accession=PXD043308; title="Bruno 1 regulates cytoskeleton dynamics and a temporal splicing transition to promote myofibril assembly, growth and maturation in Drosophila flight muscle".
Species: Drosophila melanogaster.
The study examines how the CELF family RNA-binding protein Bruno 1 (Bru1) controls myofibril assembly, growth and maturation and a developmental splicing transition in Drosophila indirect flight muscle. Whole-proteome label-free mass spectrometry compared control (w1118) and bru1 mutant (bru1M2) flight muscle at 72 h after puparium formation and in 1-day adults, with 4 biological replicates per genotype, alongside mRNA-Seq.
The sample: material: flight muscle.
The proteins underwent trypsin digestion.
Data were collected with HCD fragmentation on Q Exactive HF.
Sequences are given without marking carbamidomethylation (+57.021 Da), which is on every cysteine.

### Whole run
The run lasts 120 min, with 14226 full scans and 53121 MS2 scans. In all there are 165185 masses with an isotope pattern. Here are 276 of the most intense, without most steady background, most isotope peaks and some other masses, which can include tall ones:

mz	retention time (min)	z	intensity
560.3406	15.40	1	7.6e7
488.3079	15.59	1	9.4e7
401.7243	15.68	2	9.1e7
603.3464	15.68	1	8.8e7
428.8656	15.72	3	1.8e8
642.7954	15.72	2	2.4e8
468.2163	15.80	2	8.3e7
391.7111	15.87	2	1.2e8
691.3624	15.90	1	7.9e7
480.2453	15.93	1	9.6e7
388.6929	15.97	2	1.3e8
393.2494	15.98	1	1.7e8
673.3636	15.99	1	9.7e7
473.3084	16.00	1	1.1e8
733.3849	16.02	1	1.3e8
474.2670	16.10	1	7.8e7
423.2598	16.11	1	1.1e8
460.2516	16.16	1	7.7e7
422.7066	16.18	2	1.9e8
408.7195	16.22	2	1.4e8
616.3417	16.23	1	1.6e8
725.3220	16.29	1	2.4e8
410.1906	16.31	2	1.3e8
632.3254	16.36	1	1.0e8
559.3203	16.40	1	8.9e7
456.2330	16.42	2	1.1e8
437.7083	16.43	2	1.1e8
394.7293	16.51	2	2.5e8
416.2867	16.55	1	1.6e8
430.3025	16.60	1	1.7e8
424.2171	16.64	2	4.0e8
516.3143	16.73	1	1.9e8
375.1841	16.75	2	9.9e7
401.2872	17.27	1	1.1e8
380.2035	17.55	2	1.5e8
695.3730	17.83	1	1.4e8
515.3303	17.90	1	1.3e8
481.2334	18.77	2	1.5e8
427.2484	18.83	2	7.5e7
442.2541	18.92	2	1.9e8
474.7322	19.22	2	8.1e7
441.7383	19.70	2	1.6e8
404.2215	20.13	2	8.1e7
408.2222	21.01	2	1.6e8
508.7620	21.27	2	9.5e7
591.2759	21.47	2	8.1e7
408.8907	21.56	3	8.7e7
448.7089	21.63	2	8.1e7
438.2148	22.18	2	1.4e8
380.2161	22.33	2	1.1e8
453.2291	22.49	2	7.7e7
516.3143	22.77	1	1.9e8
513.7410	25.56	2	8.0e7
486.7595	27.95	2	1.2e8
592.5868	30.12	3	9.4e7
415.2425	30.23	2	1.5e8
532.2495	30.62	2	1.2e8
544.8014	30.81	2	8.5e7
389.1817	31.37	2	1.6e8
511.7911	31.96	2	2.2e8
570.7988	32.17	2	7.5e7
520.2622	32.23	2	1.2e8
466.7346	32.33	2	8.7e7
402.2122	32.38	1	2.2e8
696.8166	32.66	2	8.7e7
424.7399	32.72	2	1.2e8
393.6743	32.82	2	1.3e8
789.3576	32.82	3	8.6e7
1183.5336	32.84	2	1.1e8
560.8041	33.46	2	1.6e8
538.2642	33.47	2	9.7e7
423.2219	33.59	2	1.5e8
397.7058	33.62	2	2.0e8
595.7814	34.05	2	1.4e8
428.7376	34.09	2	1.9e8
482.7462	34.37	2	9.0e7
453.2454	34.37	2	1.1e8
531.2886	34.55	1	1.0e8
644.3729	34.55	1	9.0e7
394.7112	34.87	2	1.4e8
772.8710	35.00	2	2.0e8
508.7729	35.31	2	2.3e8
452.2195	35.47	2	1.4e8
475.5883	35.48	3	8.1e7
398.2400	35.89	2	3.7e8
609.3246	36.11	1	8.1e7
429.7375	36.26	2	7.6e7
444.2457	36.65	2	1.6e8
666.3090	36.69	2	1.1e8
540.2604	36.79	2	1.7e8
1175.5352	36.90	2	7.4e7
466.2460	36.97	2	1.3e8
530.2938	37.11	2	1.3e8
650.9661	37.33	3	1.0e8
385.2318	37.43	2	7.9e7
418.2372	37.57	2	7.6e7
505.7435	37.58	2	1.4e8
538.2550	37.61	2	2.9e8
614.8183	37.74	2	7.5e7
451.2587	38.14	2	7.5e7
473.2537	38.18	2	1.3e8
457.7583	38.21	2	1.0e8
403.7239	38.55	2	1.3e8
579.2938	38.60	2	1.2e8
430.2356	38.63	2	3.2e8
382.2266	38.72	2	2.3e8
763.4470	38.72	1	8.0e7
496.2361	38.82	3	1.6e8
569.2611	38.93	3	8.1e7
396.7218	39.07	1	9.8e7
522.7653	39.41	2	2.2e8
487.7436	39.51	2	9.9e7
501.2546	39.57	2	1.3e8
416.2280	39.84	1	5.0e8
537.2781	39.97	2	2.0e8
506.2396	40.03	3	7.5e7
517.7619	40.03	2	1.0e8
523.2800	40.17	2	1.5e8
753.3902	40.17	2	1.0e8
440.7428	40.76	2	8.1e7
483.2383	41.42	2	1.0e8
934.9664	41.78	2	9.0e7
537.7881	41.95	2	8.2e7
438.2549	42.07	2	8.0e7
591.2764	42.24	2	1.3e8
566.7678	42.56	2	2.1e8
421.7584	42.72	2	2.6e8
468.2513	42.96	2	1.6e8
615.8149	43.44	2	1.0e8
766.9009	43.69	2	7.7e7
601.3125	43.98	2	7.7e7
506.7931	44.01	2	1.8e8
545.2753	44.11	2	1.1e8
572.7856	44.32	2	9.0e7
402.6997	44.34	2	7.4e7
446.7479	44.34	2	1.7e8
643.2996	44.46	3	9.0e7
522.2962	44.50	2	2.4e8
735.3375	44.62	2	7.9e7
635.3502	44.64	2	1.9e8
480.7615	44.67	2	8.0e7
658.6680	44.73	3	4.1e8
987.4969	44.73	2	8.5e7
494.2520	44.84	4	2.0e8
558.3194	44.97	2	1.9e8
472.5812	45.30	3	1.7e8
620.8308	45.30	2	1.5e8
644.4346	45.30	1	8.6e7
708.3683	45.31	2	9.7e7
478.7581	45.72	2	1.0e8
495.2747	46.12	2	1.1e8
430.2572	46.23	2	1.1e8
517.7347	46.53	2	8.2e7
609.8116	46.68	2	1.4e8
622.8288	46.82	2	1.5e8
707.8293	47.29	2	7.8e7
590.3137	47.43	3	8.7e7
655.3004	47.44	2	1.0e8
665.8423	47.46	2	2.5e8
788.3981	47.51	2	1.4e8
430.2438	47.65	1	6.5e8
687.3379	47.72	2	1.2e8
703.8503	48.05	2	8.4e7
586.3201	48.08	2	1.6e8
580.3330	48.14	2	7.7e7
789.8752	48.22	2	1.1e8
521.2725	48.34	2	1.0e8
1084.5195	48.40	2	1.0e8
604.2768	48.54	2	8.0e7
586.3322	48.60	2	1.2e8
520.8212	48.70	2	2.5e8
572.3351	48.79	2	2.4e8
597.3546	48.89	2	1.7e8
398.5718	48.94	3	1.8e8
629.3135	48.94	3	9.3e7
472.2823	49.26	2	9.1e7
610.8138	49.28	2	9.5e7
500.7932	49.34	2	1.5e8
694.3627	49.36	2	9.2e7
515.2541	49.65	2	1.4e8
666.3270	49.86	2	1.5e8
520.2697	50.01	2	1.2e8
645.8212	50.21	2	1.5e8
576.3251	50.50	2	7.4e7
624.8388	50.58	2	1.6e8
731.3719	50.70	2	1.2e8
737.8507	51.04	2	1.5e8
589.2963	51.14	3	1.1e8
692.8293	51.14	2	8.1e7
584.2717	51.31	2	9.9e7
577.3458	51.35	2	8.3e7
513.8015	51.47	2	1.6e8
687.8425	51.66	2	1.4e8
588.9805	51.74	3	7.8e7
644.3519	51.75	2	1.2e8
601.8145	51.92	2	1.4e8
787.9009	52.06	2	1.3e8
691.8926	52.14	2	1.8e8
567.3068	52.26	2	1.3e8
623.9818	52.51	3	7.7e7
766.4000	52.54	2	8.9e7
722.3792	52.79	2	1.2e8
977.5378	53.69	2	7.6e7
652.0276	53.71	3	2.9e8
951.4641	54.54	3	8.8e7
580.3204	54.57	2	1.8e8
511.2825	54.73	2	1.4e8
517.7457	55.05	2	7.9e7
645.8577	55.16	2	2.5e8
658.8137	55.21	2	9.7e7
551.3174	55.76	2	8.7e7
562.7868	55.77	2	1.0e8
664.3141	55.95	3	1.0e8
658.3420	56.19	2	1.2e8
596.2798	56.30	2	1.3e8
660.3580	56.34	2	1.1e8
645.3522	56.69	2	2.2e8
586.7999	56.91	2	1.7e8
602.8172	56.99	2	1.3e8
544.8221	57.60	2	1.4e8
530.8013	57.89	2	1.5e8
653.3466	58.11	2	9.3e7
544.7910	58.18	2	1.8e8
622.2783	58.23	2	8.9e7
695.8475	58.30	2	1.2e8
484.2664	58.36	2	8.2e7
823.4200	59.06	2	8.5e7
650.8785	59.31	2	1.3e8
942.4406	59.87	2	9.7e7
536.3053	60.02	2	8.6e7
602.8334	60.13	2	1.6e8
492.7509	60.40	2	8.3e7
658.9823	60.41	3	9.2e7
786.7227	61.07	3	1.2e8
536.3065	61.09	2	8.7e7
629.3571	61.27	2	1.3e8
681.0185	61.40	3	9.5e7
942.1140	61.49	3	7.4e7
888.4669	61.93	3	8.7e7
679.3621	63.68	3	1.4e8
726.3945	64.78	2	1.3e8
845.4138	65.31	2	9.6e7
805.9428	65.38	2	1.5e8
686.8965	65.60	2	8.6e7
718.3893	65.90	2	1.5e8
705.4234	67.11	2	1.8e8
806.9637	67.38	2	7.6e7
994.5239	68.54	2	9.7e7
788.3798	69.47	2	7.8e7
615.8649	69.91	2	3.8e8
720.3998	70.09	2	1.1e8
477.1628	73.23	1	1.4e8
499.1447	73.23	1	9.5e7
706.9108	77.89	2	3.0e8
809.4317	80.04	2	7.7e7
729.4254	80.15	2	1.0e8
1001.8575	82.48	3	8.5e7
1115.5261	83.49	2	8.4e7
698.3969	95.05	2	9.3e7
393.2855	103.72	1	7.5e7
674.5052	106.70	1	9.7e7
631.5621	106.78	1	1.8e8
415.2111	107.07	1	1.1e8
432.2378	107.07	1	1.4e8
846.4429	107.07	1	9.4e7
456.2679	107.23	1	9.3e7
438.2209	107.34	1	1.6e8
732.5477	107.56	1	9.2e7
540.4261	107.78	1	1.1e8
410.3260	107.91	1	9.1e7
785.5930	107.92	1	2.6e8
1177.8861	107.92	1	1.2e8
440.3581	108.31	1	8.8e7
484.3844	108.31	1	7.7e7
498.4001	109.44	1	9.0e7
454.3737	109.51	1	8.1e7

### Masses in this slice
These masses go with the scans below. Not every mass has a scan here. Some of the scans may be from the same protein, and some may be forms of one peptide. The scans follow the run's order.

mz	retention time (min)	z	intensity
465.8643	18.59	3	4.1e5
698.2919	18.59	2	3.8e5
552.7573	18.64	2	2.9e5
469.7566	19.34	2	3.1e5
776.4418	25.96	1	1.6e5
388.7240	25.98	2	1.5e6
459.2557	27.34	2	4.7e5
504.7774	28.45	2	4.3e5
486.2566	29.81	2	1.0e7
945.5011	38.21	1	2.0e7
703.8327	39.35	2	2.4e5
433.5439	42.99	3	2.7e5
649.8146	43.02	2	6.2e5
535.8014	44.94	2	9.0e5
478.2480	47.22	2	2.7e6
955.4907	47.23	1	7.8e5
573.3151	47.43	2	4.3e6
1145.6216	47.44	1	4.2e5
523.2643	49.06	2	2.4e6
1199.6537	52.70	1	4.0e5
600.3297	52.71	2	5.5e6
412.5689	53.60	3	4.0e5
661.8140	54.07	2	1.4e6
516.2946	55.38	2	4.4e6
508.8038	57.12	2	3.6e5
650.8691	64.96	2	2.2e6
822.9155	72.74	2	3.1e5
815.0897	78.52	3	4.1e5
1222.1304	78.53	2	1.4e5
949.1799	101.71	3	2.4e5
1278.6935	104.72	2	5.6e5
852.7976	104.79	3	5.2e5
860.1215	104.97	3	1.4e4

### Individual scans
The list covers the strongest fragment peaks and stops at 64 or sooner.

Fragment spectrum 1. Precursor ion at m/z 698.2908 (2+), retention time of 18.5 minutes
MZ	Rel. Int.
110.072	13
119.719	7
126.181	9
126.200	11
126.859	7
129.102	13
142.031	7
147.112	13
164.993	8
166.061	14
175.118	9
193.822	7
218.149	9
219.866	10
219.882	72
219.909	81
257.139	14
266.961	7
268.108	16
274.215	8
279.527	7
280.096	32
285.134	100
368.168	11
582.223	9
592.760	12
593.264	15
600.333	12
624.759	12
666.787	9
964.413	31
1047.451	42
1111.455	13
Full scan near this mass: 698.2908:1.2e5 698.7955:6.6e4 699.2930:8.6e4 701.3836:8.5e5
Candidates, best first:
1. FHM[Oxidation]GNCAENTAK [90%]
From: Acetyl-CoA acetyltransferase 1, isoform A (Acat1, Q9W3N9)
Assigned peaks: y(1) 147.112; y(2) 218.149; y(9) 964.413; y(10) 1111.455; y(11)++ 624.759; b(2) 285.134; y(1)-H2O 129.102; y(10)-CH4SO 1047.451; y(11)-CH4SO++ 592.760; b(3)-CH4SO 368.168; a(2) 257.139; imm H 110.072; y(11)-CH4SO++ isotope 593.264

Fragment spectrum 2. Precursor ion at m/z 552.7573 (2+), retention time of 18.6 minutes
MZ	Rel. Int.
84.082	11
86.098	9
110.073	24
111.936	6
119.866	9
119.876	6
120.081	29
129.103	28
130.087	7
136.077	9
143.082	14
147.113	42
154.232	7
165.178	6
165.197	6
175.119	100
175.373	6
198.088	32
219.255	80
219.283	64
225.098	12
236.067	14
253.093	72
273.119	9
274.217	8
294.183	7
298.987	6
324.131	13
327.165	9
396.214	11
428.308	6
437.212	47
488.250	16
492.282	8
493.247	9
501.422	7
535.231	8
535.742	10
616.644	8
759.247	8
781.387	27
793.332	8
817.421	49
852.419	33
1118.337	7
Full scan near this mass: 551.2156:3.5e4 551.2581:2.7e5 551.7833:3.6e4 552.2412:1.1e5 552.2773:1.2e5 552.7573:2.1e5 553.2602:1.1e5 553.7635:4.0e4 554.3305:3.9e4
Candidates, best first:
1. DHANTGNTFK [90%]
From: Calcium uptake protein 1 homolog, mitochondrial (MICU1, A2VEI2)
Assigned peaks: y(1) 147.113; y(2) 294.183; y(7) 781.387; y(8) 852.419; b(2) 253.093; b(3) 324.131; y(1)-H2O 129.103; y(1)-NH3 130.087; b(8)-H2O 793.332; a(2) 225.098; int. NTG 273.119; imm K-NH3 84.082; imm H 110.073; imm F 120.081

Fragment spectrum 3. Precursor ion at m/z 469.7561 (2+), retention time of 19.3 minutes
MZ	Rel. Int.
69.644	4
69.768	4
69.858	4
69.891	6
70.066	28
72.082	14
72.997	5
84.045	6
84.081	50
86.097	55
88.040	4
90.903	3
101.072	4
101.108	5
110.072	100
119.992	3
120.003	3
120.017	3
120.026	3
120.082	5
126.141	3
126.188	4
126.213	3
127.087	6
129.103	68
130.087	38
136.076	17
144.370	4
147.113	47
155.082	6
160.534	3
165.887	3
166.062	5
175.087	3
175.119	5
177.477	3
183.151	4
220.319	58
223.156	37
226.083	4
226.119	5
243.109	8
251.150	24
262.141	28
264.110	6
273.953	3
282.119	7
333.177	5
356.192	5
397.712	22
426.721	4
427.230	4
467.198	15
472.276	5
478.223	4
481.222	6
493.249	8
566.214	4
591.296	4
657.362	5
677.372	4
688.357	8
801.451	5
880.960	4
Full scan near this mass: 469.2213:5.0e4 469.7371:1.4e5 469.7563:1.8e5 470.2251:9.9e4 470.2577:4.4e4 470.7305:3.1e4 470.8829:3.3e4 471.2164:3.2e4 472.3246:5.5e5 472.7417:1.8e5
Candidates, best first:
1. HINQLADK [99%]
From: Karst, isoform E (kst, A8JNJ6)
Assigned peaks: y(1) 147.113; y(2) 262.141; y(3) 333.177; y(6) 688.357; y(7) 801.451; b(2) 251.150; b(4) 493.249; b(6) 677.372; y(1)-H2O 129.103; y(1)-NH3 130.087; a(2) 223.156; int. NQ 243.109; int. INQ 356.192; int. NQLA 427.230; imm Q-NH3 84.045; imm K-NH3 84.081; imm L/I 86.097; imm D 88.040; imm Q 101.072; imm K 101.108; imm H 110.072

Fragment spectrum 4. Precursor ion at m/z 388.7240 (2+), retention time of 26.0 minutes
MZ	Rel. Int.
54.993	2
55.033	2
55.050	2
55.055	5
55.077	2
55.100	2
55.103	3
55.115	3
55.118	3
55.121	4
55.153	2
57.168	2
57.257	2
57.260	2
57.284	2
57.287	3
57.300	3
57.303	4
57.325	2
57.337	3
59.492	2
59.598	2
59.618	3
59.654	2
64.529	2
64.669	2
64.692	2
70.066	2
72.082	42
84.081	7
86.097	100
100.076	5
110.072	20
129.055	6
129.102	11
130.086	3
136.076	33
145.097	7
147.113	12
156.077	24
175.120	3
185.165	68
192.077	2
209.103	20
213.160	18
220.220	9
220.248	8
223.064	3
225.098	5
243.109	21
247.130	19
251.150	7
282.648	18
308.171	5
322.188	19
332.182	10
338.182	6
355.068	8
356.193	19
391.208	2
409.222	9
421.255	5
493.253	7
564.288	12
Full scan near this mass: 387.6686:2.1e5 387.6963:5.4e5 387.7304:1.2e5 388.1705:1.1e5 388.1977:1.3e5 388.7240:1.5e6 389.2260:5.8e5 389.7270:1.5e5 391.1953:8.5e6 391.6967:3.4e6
Candidates, best first:
1. LVAHLSH [99%]
From: Acetyl-CoA acetyltransferase 1, isoform A (Acat1, Q9W3N9)
Assigned peaks: y(1) 156.077; y(2) 243.109; y(3) 356.193; y(4) 493.253; y(4)++ 247.130; y(5) 564.288; y(5)++ 282.648; y(6)++ 332.182; b(2) 213.160; b(4) 421.255; y(2)-H2O 225.098; y(3)-H2O 338.182; a(2) 185.165; int. AH 209.103; int. HL 251.150; int. VAH 308.171; int. AHL 322.188; int. AHLS 409.222; imm V 72.082; imm L/I 86.097; imm H 110.072

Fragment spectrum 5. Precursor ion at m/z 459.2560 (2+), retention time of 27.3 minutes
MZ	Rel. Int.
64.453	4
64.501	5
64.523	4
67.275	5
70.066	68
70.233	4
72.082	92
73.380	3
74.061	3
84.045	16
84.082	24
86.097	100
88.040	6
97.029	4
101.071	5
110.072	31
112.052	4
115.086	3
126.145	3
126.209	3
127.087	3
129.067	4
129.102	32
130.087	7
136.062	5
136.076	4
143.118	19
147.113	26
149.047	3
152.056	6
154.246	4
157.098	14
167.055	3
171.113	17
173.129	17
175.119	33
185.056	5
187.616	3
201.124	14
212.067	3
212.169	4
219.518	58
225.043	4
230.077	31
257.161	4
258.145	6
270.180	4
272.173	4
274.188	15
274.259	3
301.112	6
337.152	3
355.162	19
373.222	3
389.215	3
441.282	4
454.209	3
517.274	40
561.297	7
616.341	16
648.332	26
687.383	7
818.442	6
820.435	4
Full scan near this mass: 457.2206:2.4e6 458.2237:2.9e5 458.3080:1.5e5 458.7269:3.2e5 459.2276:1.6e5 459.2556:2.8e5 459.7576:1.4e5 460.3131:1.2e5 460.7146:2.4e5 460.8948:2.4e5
Candidates, best first:
1. VGLSTANQK [99%]
From: FI07842p (CG31937-RA, B5RJP0)
Assigned peaks: y(1) 147.113; y(3) 389.215; y(5) 561.297; y(6) 648.332; y(8) 818.442; b(2) 157.098; b(3) 270.180; y(1)-NH3 130.087; y(2)-H2O 257.161; y(2)-NH3 258.145; a(2) 129.102; imm V 72.082; imm T 74.061; imm Q-NH3 84.045; imm K-NH3 84.082; imm L/I 86.097; imm Q 101.071

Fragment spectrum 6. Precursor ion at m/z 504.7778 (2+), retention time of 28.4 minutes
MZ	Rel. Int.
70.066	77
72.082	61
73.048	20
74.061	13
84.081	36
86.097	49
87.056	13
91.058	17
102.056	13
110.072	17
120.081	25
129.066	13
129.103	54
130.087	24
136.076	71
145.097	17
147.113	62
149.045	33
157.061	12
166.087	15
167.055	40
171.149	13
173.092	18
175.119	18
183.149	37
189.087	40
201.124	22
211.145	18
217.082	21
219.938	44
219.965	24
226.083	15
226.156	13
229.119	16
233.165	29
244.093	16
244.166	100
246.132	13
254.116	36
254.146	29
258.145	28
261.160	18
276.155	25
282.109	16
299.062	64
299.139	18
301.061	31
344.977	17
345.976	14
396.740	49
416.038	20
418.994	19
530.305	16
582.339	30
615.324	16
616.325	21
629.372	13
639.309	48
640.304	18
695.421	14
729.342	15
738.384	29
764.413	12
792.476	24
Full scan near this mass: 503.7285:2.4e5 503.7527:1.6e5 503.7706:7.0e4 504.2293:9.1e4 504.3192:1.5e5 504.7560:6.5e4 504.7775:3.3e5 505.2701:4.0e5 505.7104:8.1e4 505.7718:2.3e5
Candidates, best first:
1. SEPIINAHK [80%]
From: Starvin, isoform E (stv, A8JNS4), if the peptide is right
Assigned peaks: y(1) 147.113; y(5) 582.339; y(6) 695.421; y(7) 792.476; y(7)++ 396.740; b(2) 217.082; y(1)-H2O 129.103; y(1)-NH3 130.087; a(2) 189.087; imm P 70.066; imm K-NH3 84.081; imm L/I 86.097; imm N 87.056; imm E 102.056; imm H 110.072

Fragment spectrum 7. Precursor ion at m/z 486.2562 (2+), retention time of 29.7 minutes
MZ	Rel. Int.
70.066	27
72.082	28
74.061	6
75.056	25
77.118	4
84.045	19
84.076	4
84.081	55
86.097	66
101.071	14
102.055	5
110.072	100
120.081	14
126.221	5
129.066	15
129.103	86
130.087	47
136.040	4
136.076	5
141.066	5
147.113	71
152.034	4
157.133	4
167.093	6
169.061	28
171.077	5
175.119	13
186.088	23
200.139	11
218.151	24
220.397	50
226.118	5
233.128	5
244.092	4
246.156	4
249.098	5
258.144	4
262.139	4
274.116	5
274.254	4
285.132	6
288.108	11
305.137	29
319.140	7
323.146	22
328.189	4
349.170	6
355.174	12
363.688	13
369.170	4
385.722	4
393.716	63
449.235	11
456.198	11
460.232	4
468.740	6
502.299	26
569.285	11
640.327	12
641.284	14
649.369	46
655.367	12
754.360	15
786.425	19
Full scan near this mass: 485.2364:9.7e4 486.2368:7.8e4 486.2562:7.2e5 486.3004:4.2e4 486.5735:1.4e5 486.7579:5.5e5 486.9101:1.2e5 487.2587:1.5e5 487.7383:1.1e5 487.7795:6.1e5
Candidates, best first:
1. GQHFGNLAK [99%]
From: Cytochrome b-c1 complex subunit 8 (UQCR-Q, Q9VVH5)
Assigned peaks: y(1) 147.113; y(2) 218.151; y(5) 502.299; y(6) 649.369; y(7) 786.425; y(7)++ 393.716; b(2) 186.088; b(3) 323.146; b(6) 641.284; b(7) 754.360; y(1)-H2O 129.103; y(1)-NH3 130.087; y(2)-H2O 200.139; y(8)-NH3++ 449.235; b(2)-NH3 169.061; b(3)-H2O 305.137; b(7)-NH3++ 369.170; int. FGN 319.140; int. HFGN 456.198; imm Q-NH3 84.045; imm K-NH3 84.081; imm L/I 86.097; imm Q 101.071; imm H 110.072; imm F 120.081

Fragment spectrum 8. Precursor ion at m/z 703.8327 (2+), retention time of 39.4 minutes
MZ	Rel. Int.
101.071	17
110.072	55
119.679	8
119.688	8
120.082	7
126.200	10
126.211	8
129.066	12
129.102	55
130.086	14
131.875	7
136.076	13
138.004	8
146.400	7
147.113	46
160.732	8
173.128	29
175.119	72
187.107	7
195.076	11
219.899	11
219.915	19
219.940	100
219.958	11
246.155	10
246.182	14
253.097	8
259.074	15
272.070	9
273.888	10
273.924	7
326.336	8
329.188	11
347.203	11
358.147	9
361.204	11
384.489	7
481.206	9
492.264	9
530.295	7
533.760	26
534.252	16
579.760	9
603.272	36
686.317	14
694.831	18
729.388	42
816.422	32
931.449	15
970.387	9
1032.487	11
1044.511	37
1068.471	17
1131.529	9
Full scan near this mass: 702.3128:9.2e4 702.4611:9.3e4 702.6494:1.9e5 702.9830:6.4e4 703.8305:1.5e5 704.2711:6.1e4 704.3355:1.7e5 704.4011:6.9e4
Candidates, best first:
1. QM[Oxidation]VTDSPGLDATR [99%]
From: Probable ubiquitin carboxyl-terminal hydrolase FAF (faf, P55824)
Assigned peaks: y(1) 175.119; y(3) 347.203; y(7) 729.388; y(8) 816.422; y(9) 931.449; y(10) 1032.487; b(2)-NH3 259.074; b(3)-NH3 358.147; a(1) 101.071; parent-H2O++ 694.831

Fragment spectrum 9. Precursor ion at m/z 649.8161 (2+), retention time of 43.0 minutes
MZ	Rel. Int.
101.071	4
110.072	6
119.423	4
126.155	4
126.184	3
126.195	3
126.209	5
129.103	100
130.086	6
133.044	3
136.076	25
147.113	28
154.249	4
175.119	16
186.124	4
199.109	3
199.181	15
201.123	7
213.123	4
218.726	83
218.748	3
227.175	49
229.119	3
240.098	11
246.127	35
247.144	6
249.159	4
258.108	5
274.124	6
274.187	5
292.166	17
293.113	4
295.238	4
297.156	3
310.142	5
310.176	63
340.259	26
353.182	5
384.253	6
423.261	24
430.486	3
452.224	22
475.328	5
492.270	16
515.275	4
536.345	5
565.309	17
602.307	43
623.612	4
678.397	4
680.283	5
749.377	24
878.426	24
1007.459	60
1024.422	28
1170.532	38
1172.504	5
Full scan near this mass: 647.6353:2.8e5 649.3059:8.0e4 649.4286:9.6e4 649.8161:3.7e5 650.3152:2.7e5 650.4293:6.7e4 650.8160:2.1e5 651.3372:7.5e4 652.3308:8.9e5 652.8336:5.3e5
Candidates, best first:
1. KYEEFPQAMR [99%]
From: GH15296p (Scp1, Q8MSI2)
Assigned peaks: y(1) 175.119; y(5) 602.307; y(6) 749.377; y(7) 878.426; y(8) 1007.459; y(9) 1170.532; b(2) 292.166; int. PQA 297.156; imm Q 101.071; imm Y 136.076

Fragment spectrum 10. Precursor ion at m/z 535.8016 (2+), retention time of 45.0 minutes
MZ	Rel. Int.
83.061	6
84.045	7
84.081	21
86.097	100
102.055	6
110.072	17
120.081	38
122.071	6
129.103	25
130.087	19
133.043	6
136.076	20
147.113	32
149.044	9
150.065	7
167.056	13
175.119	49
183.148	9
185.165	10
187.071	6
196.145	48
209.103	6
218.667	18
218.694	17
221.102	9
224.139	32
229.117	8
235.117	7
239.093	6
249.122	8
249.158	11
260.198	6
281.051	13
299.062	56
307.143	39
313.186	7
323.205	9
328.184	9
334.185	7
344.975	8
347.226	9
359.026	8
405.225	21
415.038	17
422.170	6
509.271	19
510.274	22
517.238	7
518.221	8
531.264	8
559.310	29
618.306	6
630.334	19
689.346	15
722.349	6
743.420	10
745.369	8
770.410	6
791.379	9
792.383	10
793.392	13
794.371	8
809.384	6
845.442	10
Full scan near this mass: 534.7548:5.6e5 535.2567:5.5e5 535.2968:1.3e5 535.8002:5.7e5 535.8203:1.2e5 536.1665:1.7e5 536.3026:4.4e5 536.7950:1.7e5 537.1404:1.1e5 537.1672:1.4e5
Candidates, best first:
1. LDVLVNNAGR [99%]
From: FI07842p (CG31937-RA, B5RJP0)
Assigned peaks: y(1) 175.119; y(5) 531.264; y(6) 630.334; y(7) 743.420; b(2) 229.117; b(3) 328.184; imm L/I 86.097

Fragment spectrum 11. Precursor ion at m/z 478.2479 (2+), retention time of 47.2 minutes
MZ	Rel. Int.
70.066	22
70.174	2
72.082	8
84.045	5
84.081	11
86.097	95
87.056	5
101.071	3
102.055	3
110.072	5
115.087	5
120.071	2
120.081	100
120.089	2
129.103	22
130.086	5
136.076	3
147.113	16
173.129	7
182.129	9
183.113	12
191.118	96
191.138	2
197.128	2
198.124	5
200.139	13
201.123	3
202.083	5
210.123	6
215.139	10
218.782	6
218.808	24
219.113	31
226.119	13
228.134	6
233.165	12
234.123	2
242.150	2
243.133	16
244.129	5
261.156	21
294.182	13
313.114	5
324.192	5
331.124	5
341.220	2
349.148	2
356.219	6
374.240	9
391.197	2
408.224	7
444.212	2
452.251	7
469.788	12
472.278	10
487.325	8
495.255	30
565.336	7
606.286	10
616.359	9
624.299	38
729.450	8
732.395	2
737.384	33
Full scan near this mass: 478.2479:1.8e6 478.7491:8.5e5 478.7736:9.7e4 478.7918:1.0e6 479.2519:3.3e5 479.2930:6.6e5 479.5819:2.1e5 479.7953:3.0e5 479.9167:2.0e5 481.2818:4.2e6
Candidates, best first:
1. AFIESNFK [99%]
From: GH15296p (Scp1, Q8MSI2)
Assigned peaks: y(1) 147.113; y(2) 294.182; y(3) 408.224; y(4) 495.255; y(5) 624.299; y(6) 737.384; b(2) 219.113; y(1)-H2O 129.103; y(1)-NH3 130.086; y(3)-NH3 391.197; y(5)-H2O 606.286; a(2) 191.118; int. SN 202.083; int. IE-CO 215.139; int. IE 243.133; int. ESN-H2O 313.114; int. ESN 331.124; int. SNF 349.148; int. IESN 444.212; imm E-H2O 84.045; imm K-NH3 84.081; imm L/I 86.097; imm N 87.056; imm E 102.055; imm F 120.081

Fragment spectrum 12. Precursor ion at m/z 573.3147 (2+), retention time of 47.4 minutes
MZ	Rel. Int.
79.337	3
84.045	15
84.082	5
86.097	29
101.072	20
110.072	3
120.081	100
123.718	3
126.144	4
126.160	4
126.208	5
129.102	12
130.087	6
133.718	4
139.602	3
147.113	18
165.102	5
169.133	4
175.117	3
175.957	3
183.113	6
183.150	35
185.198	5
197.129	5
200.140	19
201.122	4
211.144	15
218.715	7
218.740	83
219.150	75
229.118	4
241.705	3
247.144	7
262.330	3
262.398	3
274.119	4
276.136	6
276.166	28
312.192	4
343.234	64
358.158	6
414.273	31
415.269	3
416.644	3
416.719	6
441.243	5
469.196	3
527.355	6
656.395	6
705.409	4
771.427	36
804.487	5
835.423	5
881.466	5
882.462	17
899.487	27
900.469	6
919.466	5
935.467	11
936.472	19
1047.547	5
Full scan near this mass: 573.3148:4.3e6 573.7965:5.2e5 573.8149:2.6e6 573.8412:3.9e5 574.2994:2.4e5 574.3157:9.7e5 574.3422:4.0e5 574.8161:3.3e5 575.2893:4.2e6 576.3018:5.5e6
Candidates, best first:
1. VFQDEIAPVK [99%]
From: Acetyl-CoA acetyltransferase 1, isoform A (Acat1, Q9W3N9)
Assigned peaks: y(1) 147.113; y(3) 343.234; y(4) 414.273; y(5) 527.355; y(6) 656.395; y(7) 771.427; y(8) 899.487; b(2) 247.144; y(1)-H2O 129.102; y(1)-NH3 130.087; y(8)-H2O 881.466; y(8)-NH3 882.462; y(8)-H2O++ 441.243; a(2) 219.150; int. PV-CO 169.133; int. PV 197.129; int. FQ 276.136; imm E-H2O 84.045; imm K-NH3 84.082; imm L/I 86.097; imm Q 101.072; imm F 120.081

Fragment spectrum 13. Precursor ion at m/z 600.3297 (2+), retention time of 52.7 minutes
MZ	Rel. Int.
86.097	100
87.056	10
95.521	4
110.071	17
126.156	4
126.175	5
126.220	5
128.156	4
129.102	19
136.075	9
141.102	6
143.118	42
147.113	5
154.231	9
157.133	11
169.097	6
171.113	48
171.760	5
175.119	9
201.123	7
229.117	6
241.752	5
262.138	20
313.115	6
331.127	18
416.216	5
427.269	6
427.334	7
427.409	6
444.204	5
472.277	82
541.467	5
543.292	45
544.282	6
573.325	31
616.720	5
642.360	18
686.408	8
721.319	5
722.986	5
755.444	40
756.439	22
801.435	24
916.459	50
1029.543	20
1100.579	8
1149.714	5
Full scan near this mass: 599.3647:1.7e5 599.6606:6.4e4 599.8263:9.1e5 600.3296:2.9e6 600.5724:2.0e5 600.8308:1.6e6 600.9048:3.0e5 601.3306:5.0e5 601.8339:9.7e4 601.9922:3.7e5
Candidates, best first:
1. VAIDDITPIDK [99%]
From: GH15296p (Scp1, Q8MSI2)
Assigned peaks: y(1) 147.113; y(2) 262.138; y(4) 472.277; y(5) 573.325; y(6) 686.408; y(7) 801.435; y(8) 916.459; y(9) 1029.543; y(10) 1100.579; b(2) 171.113; y(1)-H2O 129.102; a(2) 143.118; int. ID-CO 201.123; int. ID 229.117; imm L/I 86.097

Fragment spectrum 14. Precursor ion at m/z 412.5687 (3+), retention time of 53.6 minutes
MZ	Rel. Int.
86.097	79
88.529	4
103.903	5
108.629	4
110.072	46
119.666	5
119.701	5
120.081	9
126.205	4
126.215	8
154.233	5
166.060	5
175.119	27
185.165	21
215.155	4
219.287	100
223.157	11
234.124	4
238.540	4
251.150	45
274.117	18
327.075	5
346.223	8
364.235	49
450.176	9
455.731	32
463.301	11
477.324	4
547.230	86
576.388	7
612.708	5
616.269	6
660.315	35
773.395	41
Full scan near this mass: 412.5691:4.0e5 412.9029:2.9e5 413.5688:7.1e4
Candidates, best first:
1. VLLHLLPCDR [99%]
From: Probable ubiquitin carboxyl-terminal hydrolase FAF (faf, P55824)
Assigned peaks: y(1) 175.119; y(3) 450.176; y(4) 547.230; y(4)++ 274.117; y(5) 660.315; y(6) 773.395; y(7)++ 455.731; b(4) 463.301; b(5) 576.388; a(2) 185.165; int. LH-CO 223.157; int. LH 251.150; int. LLH 364.235; imm L/I 86.097; imm H 110.072

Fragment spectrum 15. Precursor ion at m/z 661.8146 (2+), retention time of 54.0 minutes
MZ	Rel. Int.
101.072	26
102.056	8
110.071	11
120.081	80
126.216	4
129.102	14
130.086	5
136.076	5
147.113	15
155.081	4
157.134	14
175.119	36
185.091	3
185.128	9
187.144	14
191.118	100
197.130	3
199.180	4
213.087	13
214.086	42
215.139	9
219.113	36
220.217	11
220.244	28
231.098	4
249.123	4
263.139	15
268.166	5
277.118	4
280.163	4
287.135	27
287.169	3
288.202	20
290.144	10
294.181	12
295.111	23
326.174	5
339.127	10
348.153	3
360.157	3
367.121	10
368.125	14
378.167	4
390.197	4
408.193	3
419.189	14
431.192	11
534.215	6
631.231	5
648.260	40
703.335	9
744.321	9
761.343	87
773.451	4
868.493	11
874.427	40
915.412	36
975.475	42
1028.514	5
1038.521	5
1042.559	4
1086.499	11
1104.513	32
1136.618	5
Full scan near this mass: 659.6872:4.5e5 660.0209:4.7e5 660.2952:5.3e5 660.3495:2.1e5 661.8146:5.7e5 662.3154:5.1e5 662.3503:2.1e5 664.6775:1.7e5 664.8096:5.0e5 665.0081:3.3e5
Candidates, best first:
1. AFETLLNDEDR [99%]
From: GH15296p (Scp1, Q8MSI2)
Assigned peaks: y(1) 175.119; y(2) 290.144; y(3) 419.189; y(4) 534.215; y(5) 648.260; y(6) 761.343; y(7) 874.427; y(8) 975.475; y(9) 1104.513; b(2) 219.113; b(3) 348.153; y(5)-NH3 631.231; y(6)-NH3 744.321; y(9)-H2O 1086.499; b(4)-H2O 431.192; a(2) 191.118; int. TL-CO 187.144; int. TL-H2O 197.130; int. ET-H2O 213.087; int. TL 215.139; int. ET 231.098; int. FE-CO 249.123; int. FE 277.118; int. FET-H2O 360.157; int. FET 378.167; imm E 102.056; imm F 120.081

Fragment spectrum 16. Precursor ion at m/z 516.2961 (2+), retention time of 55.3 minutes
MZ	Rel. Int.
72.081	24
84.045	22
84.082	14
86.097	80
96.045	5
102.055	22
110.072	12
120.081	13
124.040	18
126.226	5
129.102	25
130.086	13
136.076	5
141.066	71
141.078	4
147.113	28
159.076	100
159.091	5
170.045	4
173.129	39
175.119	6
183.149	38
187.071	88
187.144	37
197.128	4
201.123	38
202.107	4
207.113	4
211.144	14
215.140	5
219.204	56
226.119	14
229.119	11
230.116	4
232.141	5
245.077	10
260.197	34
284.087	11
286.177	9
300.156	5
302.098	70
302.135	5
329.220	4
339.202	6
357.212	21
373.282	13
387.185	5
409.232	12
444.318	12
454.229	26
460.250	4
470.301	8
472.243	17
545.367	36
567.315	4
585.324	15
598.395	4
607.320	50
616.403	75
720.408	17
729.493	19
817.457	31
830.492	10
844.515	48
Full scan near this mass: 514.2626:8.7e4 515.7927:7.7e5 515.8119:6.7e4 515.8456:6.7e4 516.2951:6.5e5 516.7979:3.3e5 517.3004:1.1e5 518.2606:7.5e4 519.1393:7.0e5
Candidates, best first:
1. TIPIFVEGR [95%]
From: Starvin, isoform E (stv, A8JNS4)
Assigned peaks: y(1) 175.119; y(2) 232.141; y(4) 460.250; y(5) 607.320; y(6) 720.408; y(7) 817.457; y(7)++ 409.232; b(2) 215.140; b(2)-H2O 197.128; a(2) 187.144; imm V 72.081; imm E-H2O 84.045; imm L/I 86.097; imm E 102.055; imm F 120.081
Further peaks fit a co-eluting peptide: GEDLATAILK (2+), giving y(1) 147.113; b(2) 187.071; y(2) 260.197; b(3) 302.098; y(3) 373.282; y(4) 444.318; y(5) 545.367; y(6) 616.403; y(7) 729.493; y(8) 844.515

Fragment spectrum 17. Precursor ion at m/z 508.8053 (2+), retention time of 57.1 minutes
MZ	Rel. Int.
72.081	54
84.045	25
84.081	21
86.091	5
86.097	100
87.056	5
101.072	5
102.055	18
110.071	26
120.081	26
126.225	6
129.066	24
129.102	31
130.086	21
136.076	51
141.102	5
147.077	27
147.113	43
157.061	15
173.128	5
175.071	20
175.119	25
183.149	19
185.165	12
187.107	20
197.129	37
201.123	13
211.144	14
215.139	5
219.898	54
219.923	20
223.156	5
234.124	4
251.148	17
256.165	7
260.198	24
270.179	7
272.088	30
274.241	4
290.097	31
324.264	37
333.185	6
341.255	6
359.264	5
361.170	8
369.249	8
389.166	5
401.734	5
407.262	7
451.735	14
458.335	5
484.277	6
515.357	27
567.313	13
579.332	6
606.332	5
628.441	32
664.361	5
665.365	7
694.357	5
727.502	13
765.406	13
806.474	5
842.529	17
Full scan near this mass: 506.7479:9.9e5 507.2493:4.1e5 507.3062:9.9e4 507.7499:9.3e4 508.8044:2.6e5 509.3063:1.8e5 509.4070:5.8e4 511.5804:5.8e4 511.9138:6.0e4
Candidates, best first:
1. SSDVLGVVLK [99%]
From: Probable ubiquitin carboxyl-terminal hydrolase FAF (faf, P55824)
Assigned peaks: y(1) 147.113; y(2) 260.198; y(3) 359.264; y(4) 458.335; y(5) 515.357; y(6) 628.441; y(7) 727.502; y(8) 842.529; b(2) 175.071; b(3) 290.097; b(4) 389.166; y(1)-H2O 129.102; y(1)-NH3 130.086; y(3)-H2O 341.255; b(2)-H2O 157.061; b(3)-H2O 272.088; a(2) 147.077; a(4) 361.170; int. GVV 256.165; int. VLG 270.179; int. VLGV 369.249; imm V 72.081; imm K-NH3 84.081; imm L/I 86.097

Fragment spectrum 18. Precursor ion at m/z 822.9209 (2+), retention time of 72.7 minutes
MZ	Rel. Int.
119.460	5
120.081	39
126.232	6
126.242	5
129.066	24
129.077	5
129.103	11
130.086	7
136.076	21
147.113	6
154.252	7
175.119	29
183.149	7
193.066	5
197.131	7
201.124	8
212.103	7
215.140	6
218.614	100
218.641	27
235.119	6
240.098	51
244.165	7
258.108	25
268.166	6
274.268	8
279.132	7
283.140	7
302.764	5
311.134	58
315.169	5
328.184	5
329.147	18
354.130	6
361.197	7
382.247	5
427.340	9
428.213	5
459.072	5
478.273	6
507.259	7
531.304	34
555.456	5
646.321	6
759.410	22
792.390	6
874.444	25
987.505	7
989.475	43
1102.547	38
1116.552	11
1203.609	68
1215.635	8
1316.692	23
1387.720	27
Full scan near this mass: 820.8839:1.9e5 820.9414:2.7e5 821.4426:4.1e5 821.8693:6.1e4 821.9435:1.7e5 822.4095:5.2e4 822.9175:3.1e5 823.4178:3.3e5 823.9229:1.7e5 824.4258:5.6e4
Candidates, best first:
1. EQALTLDDLDAVWR [90%]
From: Probable ubiquitin carboxyl-terminal hydrolase FAF (faf, P55824)
Assigned peaks: y(1) 175.119; y(2) 361.197; y(4) 531.304; y(5) 646.321; y(6) 759.410; y(7) 874.444; y(8) 989.475; y(9) 1102.547; y(10) 1203.609; y(11) 1316.692; y(12) 1387.720; b(2) 258.108; b(3) 329.147; b(2)-H2O 240.098; b(3)-H2O 311.134; int. LT 215.140

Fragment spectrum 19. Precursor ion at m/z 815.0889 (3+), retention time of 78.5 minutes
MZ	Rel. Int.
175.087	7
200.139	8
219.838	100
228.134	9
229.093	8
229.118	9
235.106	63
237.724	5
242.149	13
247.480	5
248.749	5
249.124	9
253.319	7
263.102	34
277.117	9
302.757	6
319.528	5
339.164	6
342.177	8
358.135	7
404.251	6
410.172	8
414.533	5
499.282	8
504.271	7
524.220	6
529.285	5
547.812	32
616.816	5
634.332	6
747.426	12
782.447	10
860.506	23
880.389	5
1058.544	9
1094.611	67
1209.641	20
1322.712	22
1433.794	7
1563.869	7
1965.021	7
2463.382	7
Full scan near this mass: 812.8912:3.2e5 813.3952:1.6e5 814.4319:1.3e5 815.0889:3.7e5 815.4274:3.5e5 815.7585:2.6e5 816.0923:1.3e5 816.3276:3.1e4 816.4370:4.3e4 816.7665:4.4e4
Candidates, best first:
1. DFFENNILQLDPHLLTESGIK [99%]
From: Probable ubiquitin carboxyl-terminal hydrolase FAF (faf, P55824)
Assigned peaks: y(4) 404.251; y(6) 634.332; y(7) 747.426; y(8) 860.506; y(9)++ 499.282; y(10) 1094.611; y(10)++ 547.812; y(11) 1209.641; y(12) 1322.712; y(14) 1563.869; y(14)++ 782.447; b(2) 263.102; b(3) 410.172; b(7) 880.389; a(2) 235.106; int. NI-CO 200.139; int. NI 228.134; int. NN 229.093; int. LD 229.118; int. LQ 242.149; int. FE-CO 249.124; int. FE 277.117; int. NNI 342.177; int. ENN 358.135

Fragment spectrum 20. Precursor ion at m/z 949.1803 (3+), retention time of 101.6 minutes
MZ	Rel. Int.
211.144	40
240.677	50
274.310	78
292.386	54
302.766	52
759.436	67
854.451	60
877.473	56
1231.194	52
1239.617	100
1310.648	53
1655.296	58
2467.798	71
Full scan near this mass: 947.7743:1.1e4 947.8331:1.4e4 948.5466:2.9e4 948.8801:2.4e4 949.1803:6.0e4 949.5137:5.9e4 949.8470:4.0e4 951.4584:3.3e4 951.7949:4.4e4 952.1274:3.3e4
Candidates, best first:
1. ITPAAEELSLLGVQLASQFLFHTGFR [60%]
From: Probable ubiquitin carboxyl-terminal hydrolase FAF (faf, P55824), if the peptide is right
Assigned peaks: y(7) 877.473; y(10) 1239.617; y(11) 1310.648; y(15)++ 854.451

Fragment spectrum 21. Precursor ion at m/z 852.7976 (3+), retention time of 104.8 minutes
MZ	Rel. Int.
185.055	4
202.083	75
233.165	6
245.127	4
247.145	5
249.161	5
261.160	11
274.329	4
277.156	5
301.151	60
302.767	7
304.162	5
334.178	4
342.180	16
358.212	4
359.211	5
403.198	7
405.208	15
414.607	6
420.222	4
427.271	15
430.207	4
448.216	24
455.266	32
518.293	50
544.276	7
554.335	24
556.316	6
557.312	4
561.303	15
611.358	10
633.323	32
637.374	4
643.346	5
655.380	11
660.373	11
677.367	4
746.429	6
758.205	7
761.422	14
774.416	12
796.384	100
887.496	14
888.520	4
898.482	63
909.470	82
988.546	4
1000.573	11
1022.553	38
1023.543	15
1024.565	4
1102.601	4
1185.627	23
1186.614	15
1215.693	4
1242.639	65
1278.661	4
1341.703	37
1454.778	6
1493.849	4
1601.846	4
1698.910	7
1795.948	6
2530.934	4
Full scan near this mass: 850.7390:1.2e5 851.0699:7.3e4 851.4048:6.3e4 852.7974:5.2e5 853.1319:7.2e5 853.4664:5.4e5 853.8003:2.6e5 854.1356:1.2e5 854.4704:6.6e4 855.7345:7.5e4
Candidates, best first:
1. SNVFIVTPPFIVGYLIYDLTER [99%]
From: Cytochrome b-c1 complex subunit 8 (UQCR-Q, Q9VVH5)
Assigned peaks: y(2) 304.162; y(3) 405.208; y(4) 518.293; y(5) 633.323; y(6) 796.384; y(7) 909.470; y(8) 1022.553; y(9) 1185.627; y(10) 1242.639; y(11) 1341.703; y(12) 1454.778; y(13) 1601.846; y(14) 1698.910; y(15) 1795.948; y(15)++ 898.482; b(2) 202.083; b(3) 301.151; b(4) 448.216; b(5) 561.303; b(6) 660.373; b(7) 761.422; b(10) 1102.601; b(11) 1215.693; b(2)-NH3 185.055; b(4)-H2O 430.207; b(5)-NH3 544.276; b(6)-NH3 643.346; a(4) 420.222; int. FI-CO 233.165; int. PF 245.127; int. VF 247.145; int. YL-CO 249.161; int. FI 261.160; int. YL 277.156; int. GYL 334.178; int. PPF 342.180; int. PFI 358.212; int. PPFI 455.266; int. PPFIV 554.335; int. PPFIVG 611.358; int. PFIVGY 677.367

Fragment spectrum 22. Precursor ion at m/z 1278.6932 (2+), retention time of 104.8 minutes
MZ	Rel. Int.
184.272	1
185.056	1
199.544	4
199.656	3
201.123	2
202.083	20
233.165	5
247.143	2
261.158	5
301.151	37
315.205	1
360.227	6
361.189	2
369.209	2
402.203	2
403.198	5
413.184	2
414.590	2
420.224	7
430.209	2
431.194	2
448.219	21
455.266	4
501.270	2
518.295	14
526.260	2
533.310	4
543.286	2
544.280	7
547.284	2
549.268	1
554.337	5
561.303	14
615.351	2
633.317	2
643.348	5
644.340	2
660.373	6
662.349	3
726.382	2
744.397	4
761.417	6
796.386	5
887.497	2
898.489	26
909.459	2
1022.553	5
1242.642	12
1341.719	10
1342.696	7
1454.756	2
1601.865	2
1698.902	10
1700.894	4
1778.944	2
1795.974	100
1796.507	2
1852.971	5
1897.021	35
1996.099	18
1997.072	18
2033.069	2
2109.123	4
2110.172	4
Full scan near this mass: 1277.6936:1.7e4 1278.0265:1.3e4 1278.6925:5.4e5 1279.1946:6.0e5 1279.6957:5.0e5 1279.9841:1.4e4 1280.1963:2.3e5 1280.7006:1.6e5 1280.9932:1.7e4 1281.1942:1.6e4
Same neutral mass as scan 21, in a different charge state and at about the same time. Shared peaks include that scan's y(7), y(8), y(10), y(11), y(13), y(14), y(15) and y(15)++.
Candidates, best first:
1. SNVFIVTPPFIVGYLIYDLTER [99%]
From: Cytochrome b-c1 complex subunit 8 (UQCR-Q, Q9VVH5)
Assigned peaks: y(4) 518.295; y(5) 633.317; y(6) 796.386; y(7) 909.459; y(8) 1022.553; y(10) 1242.642; y(11) 1341.719; y(13) 1601.865; y(14) 1698.902; y(15) 1795.974; y(15)++ 898.489; y(16) 1897.021; y(17) 1996.099; b(2) 202.083; b(3) 301.151; b(4) 448.219; b(5) 561.303; b(6) 660.373; b(7) 761.417; y(4)-NH3 501.270; y(11)-H2O++ 662.349; y(15)-NH3 1778.944; b(2)-NH3 185.056; b(4)-H2O 430.209; b(4)-NH3 431.194; b(5)-H2O 543.286; b(5)-NH3 544.280; b(6)-NH3 643.348; b(7)-NH3 744.397; a(4) 420.224; a(5) 533.310; int. VT 201.123; int. FI-CO 233.165; int. VF 247.143; int. FI 261.158; int. VFI 360.227; int. NVF 361.189; int. PPFI 455.266; int. PPFIV 554.337

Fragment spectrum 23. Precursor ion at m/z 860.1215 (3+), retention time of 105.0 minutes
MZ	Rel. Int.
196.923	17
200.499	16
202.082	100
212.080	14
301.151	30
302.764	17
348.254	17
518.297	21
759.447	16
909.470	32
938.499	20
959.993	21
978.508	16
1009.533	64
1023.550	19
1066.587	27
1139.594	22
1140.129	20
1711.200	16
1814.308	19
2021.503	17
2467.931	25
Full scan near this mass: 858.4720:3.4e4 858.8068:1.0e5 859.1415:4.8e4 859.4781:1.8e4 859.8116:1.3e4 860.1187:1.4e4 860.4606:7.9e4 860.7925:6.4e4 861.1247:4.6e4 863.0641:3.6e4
Candidates, best first:
1. SNVFIVTPPFIVGYLIYDLTER with a sodium ion in place of a proton (+21.982 Da); the site is not settled [40%]
From: Cytochrome b-c1 complex subunit 8 (UQCR-Q, Q9VVH5), if the peptide is right
Assigned peaks: y(4) 518.297; y(15)++ 909.470; y(16)++ 959.993; y(17)++ 1009.533; y(19)++ 1139.594; b(2) 202.082; b(3) 301.151; b(9)-NH3 938.499

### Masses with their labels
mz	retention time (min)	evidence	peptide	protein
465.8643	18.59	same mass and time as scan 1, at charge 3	FHM[Oxidation]GNCAENTAK	Acat1
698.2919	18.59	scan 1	FHM[Oxidation]GNCAENTAK	Acat1
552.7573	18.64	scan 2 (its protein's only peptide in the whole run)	DHANTGNTFK	MICU1 (rests on one peptide)
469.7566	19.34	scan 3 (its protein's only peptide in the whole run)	HINQLADK	kst (rests on one peptide)
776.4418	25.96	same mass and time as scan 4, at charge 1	LVAHLSH	Acat1
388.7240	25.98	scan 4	LVAHLSH	Acat1
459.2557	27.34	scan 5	VGLSTANQK	FI07842p (B5RJP0)
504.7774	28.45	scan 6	SEPIINAHK (uncertain)	stv, if the peptide is right
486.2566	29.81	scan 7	GQHFGNLAK	UQCR-Q
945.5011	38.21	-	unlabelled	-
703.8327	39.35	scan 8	QM[Oxidation]VTDSPGLDATR	faf
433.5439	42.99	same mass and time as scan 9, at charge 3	KYEEFPQAMR	Scp1
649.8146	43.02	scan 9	KYEEFPQAMR	Scp1
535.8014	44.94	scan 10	LDVLVNNAGR	FI07842p (B5RJP0)
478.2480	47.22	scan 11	AFIESNFK	Scp1
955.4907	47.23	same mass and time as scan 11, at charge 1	AFIESNFK	Scp1
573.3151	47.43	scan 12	VFQDEIAPVK	Acat1
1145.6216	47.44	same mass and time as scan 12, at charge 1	VFQDEIAPVK	Acat1
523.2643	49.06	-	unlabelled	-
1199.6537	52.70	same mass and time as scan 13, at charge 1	VAIDDITPIDK	Scp1
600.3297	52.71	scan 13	VAIDDITPIDK	Scp1
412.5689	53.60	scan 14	VLLHLLPCDR	faf
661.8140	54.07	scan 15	AFETLLNDEDR	Scp1
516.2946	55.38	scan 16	TIPIFVEGR	stv
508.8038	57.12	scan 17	SSDVLGVVLK	faf
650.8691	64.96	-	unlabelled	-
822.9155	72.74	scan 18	EQALTLDDLDAVWR	faf
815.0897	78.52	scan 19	DFFENNILQLDPHLLTESGIK	faf
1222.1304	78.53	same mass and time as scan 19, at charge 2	DFFENNILQLDPHLLTESGIK	faf
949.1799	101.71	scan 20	ITPAAEELSLLGVQLASQFLFHTGFR (uncertain)	faf, if the peptide is right
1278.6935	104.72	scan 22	SNVFIVTPPFIVGYLIYDLTER	UQCR-Q
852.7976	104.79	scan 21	SNVFIVTPPFIVGYLIYDLTER	UQCR-Q
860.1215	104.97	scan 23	SNVFIVTPPFIVGYLIYDLTER plus a sodium ion in place of a proton (+21.982 Da), site not determined (only a guess)	UQCR-Q, if the peptide is right

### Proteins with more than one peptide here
- Scans 1, 4 and 12: 3 peptides of Acetyl-CoA acetyltransferase 1, isoform A (Acat1, Q9W3N9). These scans cover residues 174-185, 213-222 and 377-383 of its 410 residues.
- Scans 5 and 10: 2 peptides of FI07842p (CG31937-RA, B5RJP0). These scans cover residues 142-151 and 263-271 of its 333 residues.
- Scans 7, 21 and 22: 2 peptides of Cytochrome b-c1 complex subunit 8 (UQCR-Q, Q9VVH5). These scans cover residues 9-17 and 51-72 of its 89 residues. Scan 23 may belong here too.
- Scans 8, 14, 17, 18 and 19: 5 peptides of Probable ubiquitin carboxyl-terminal hydrolase FAF (faf, P55824). These scans cover residues 471-480, 502-515, 705-717, 794-814 and 1135-1144 of its 2778 residues. Scan 20 may belong here too.
- Scans 9, 11, 13 and 15: 4 peptides of GH15296p (Scp1, Q8MSI2). These scans cover residues 94-111 and 134-155 of its 189 residues.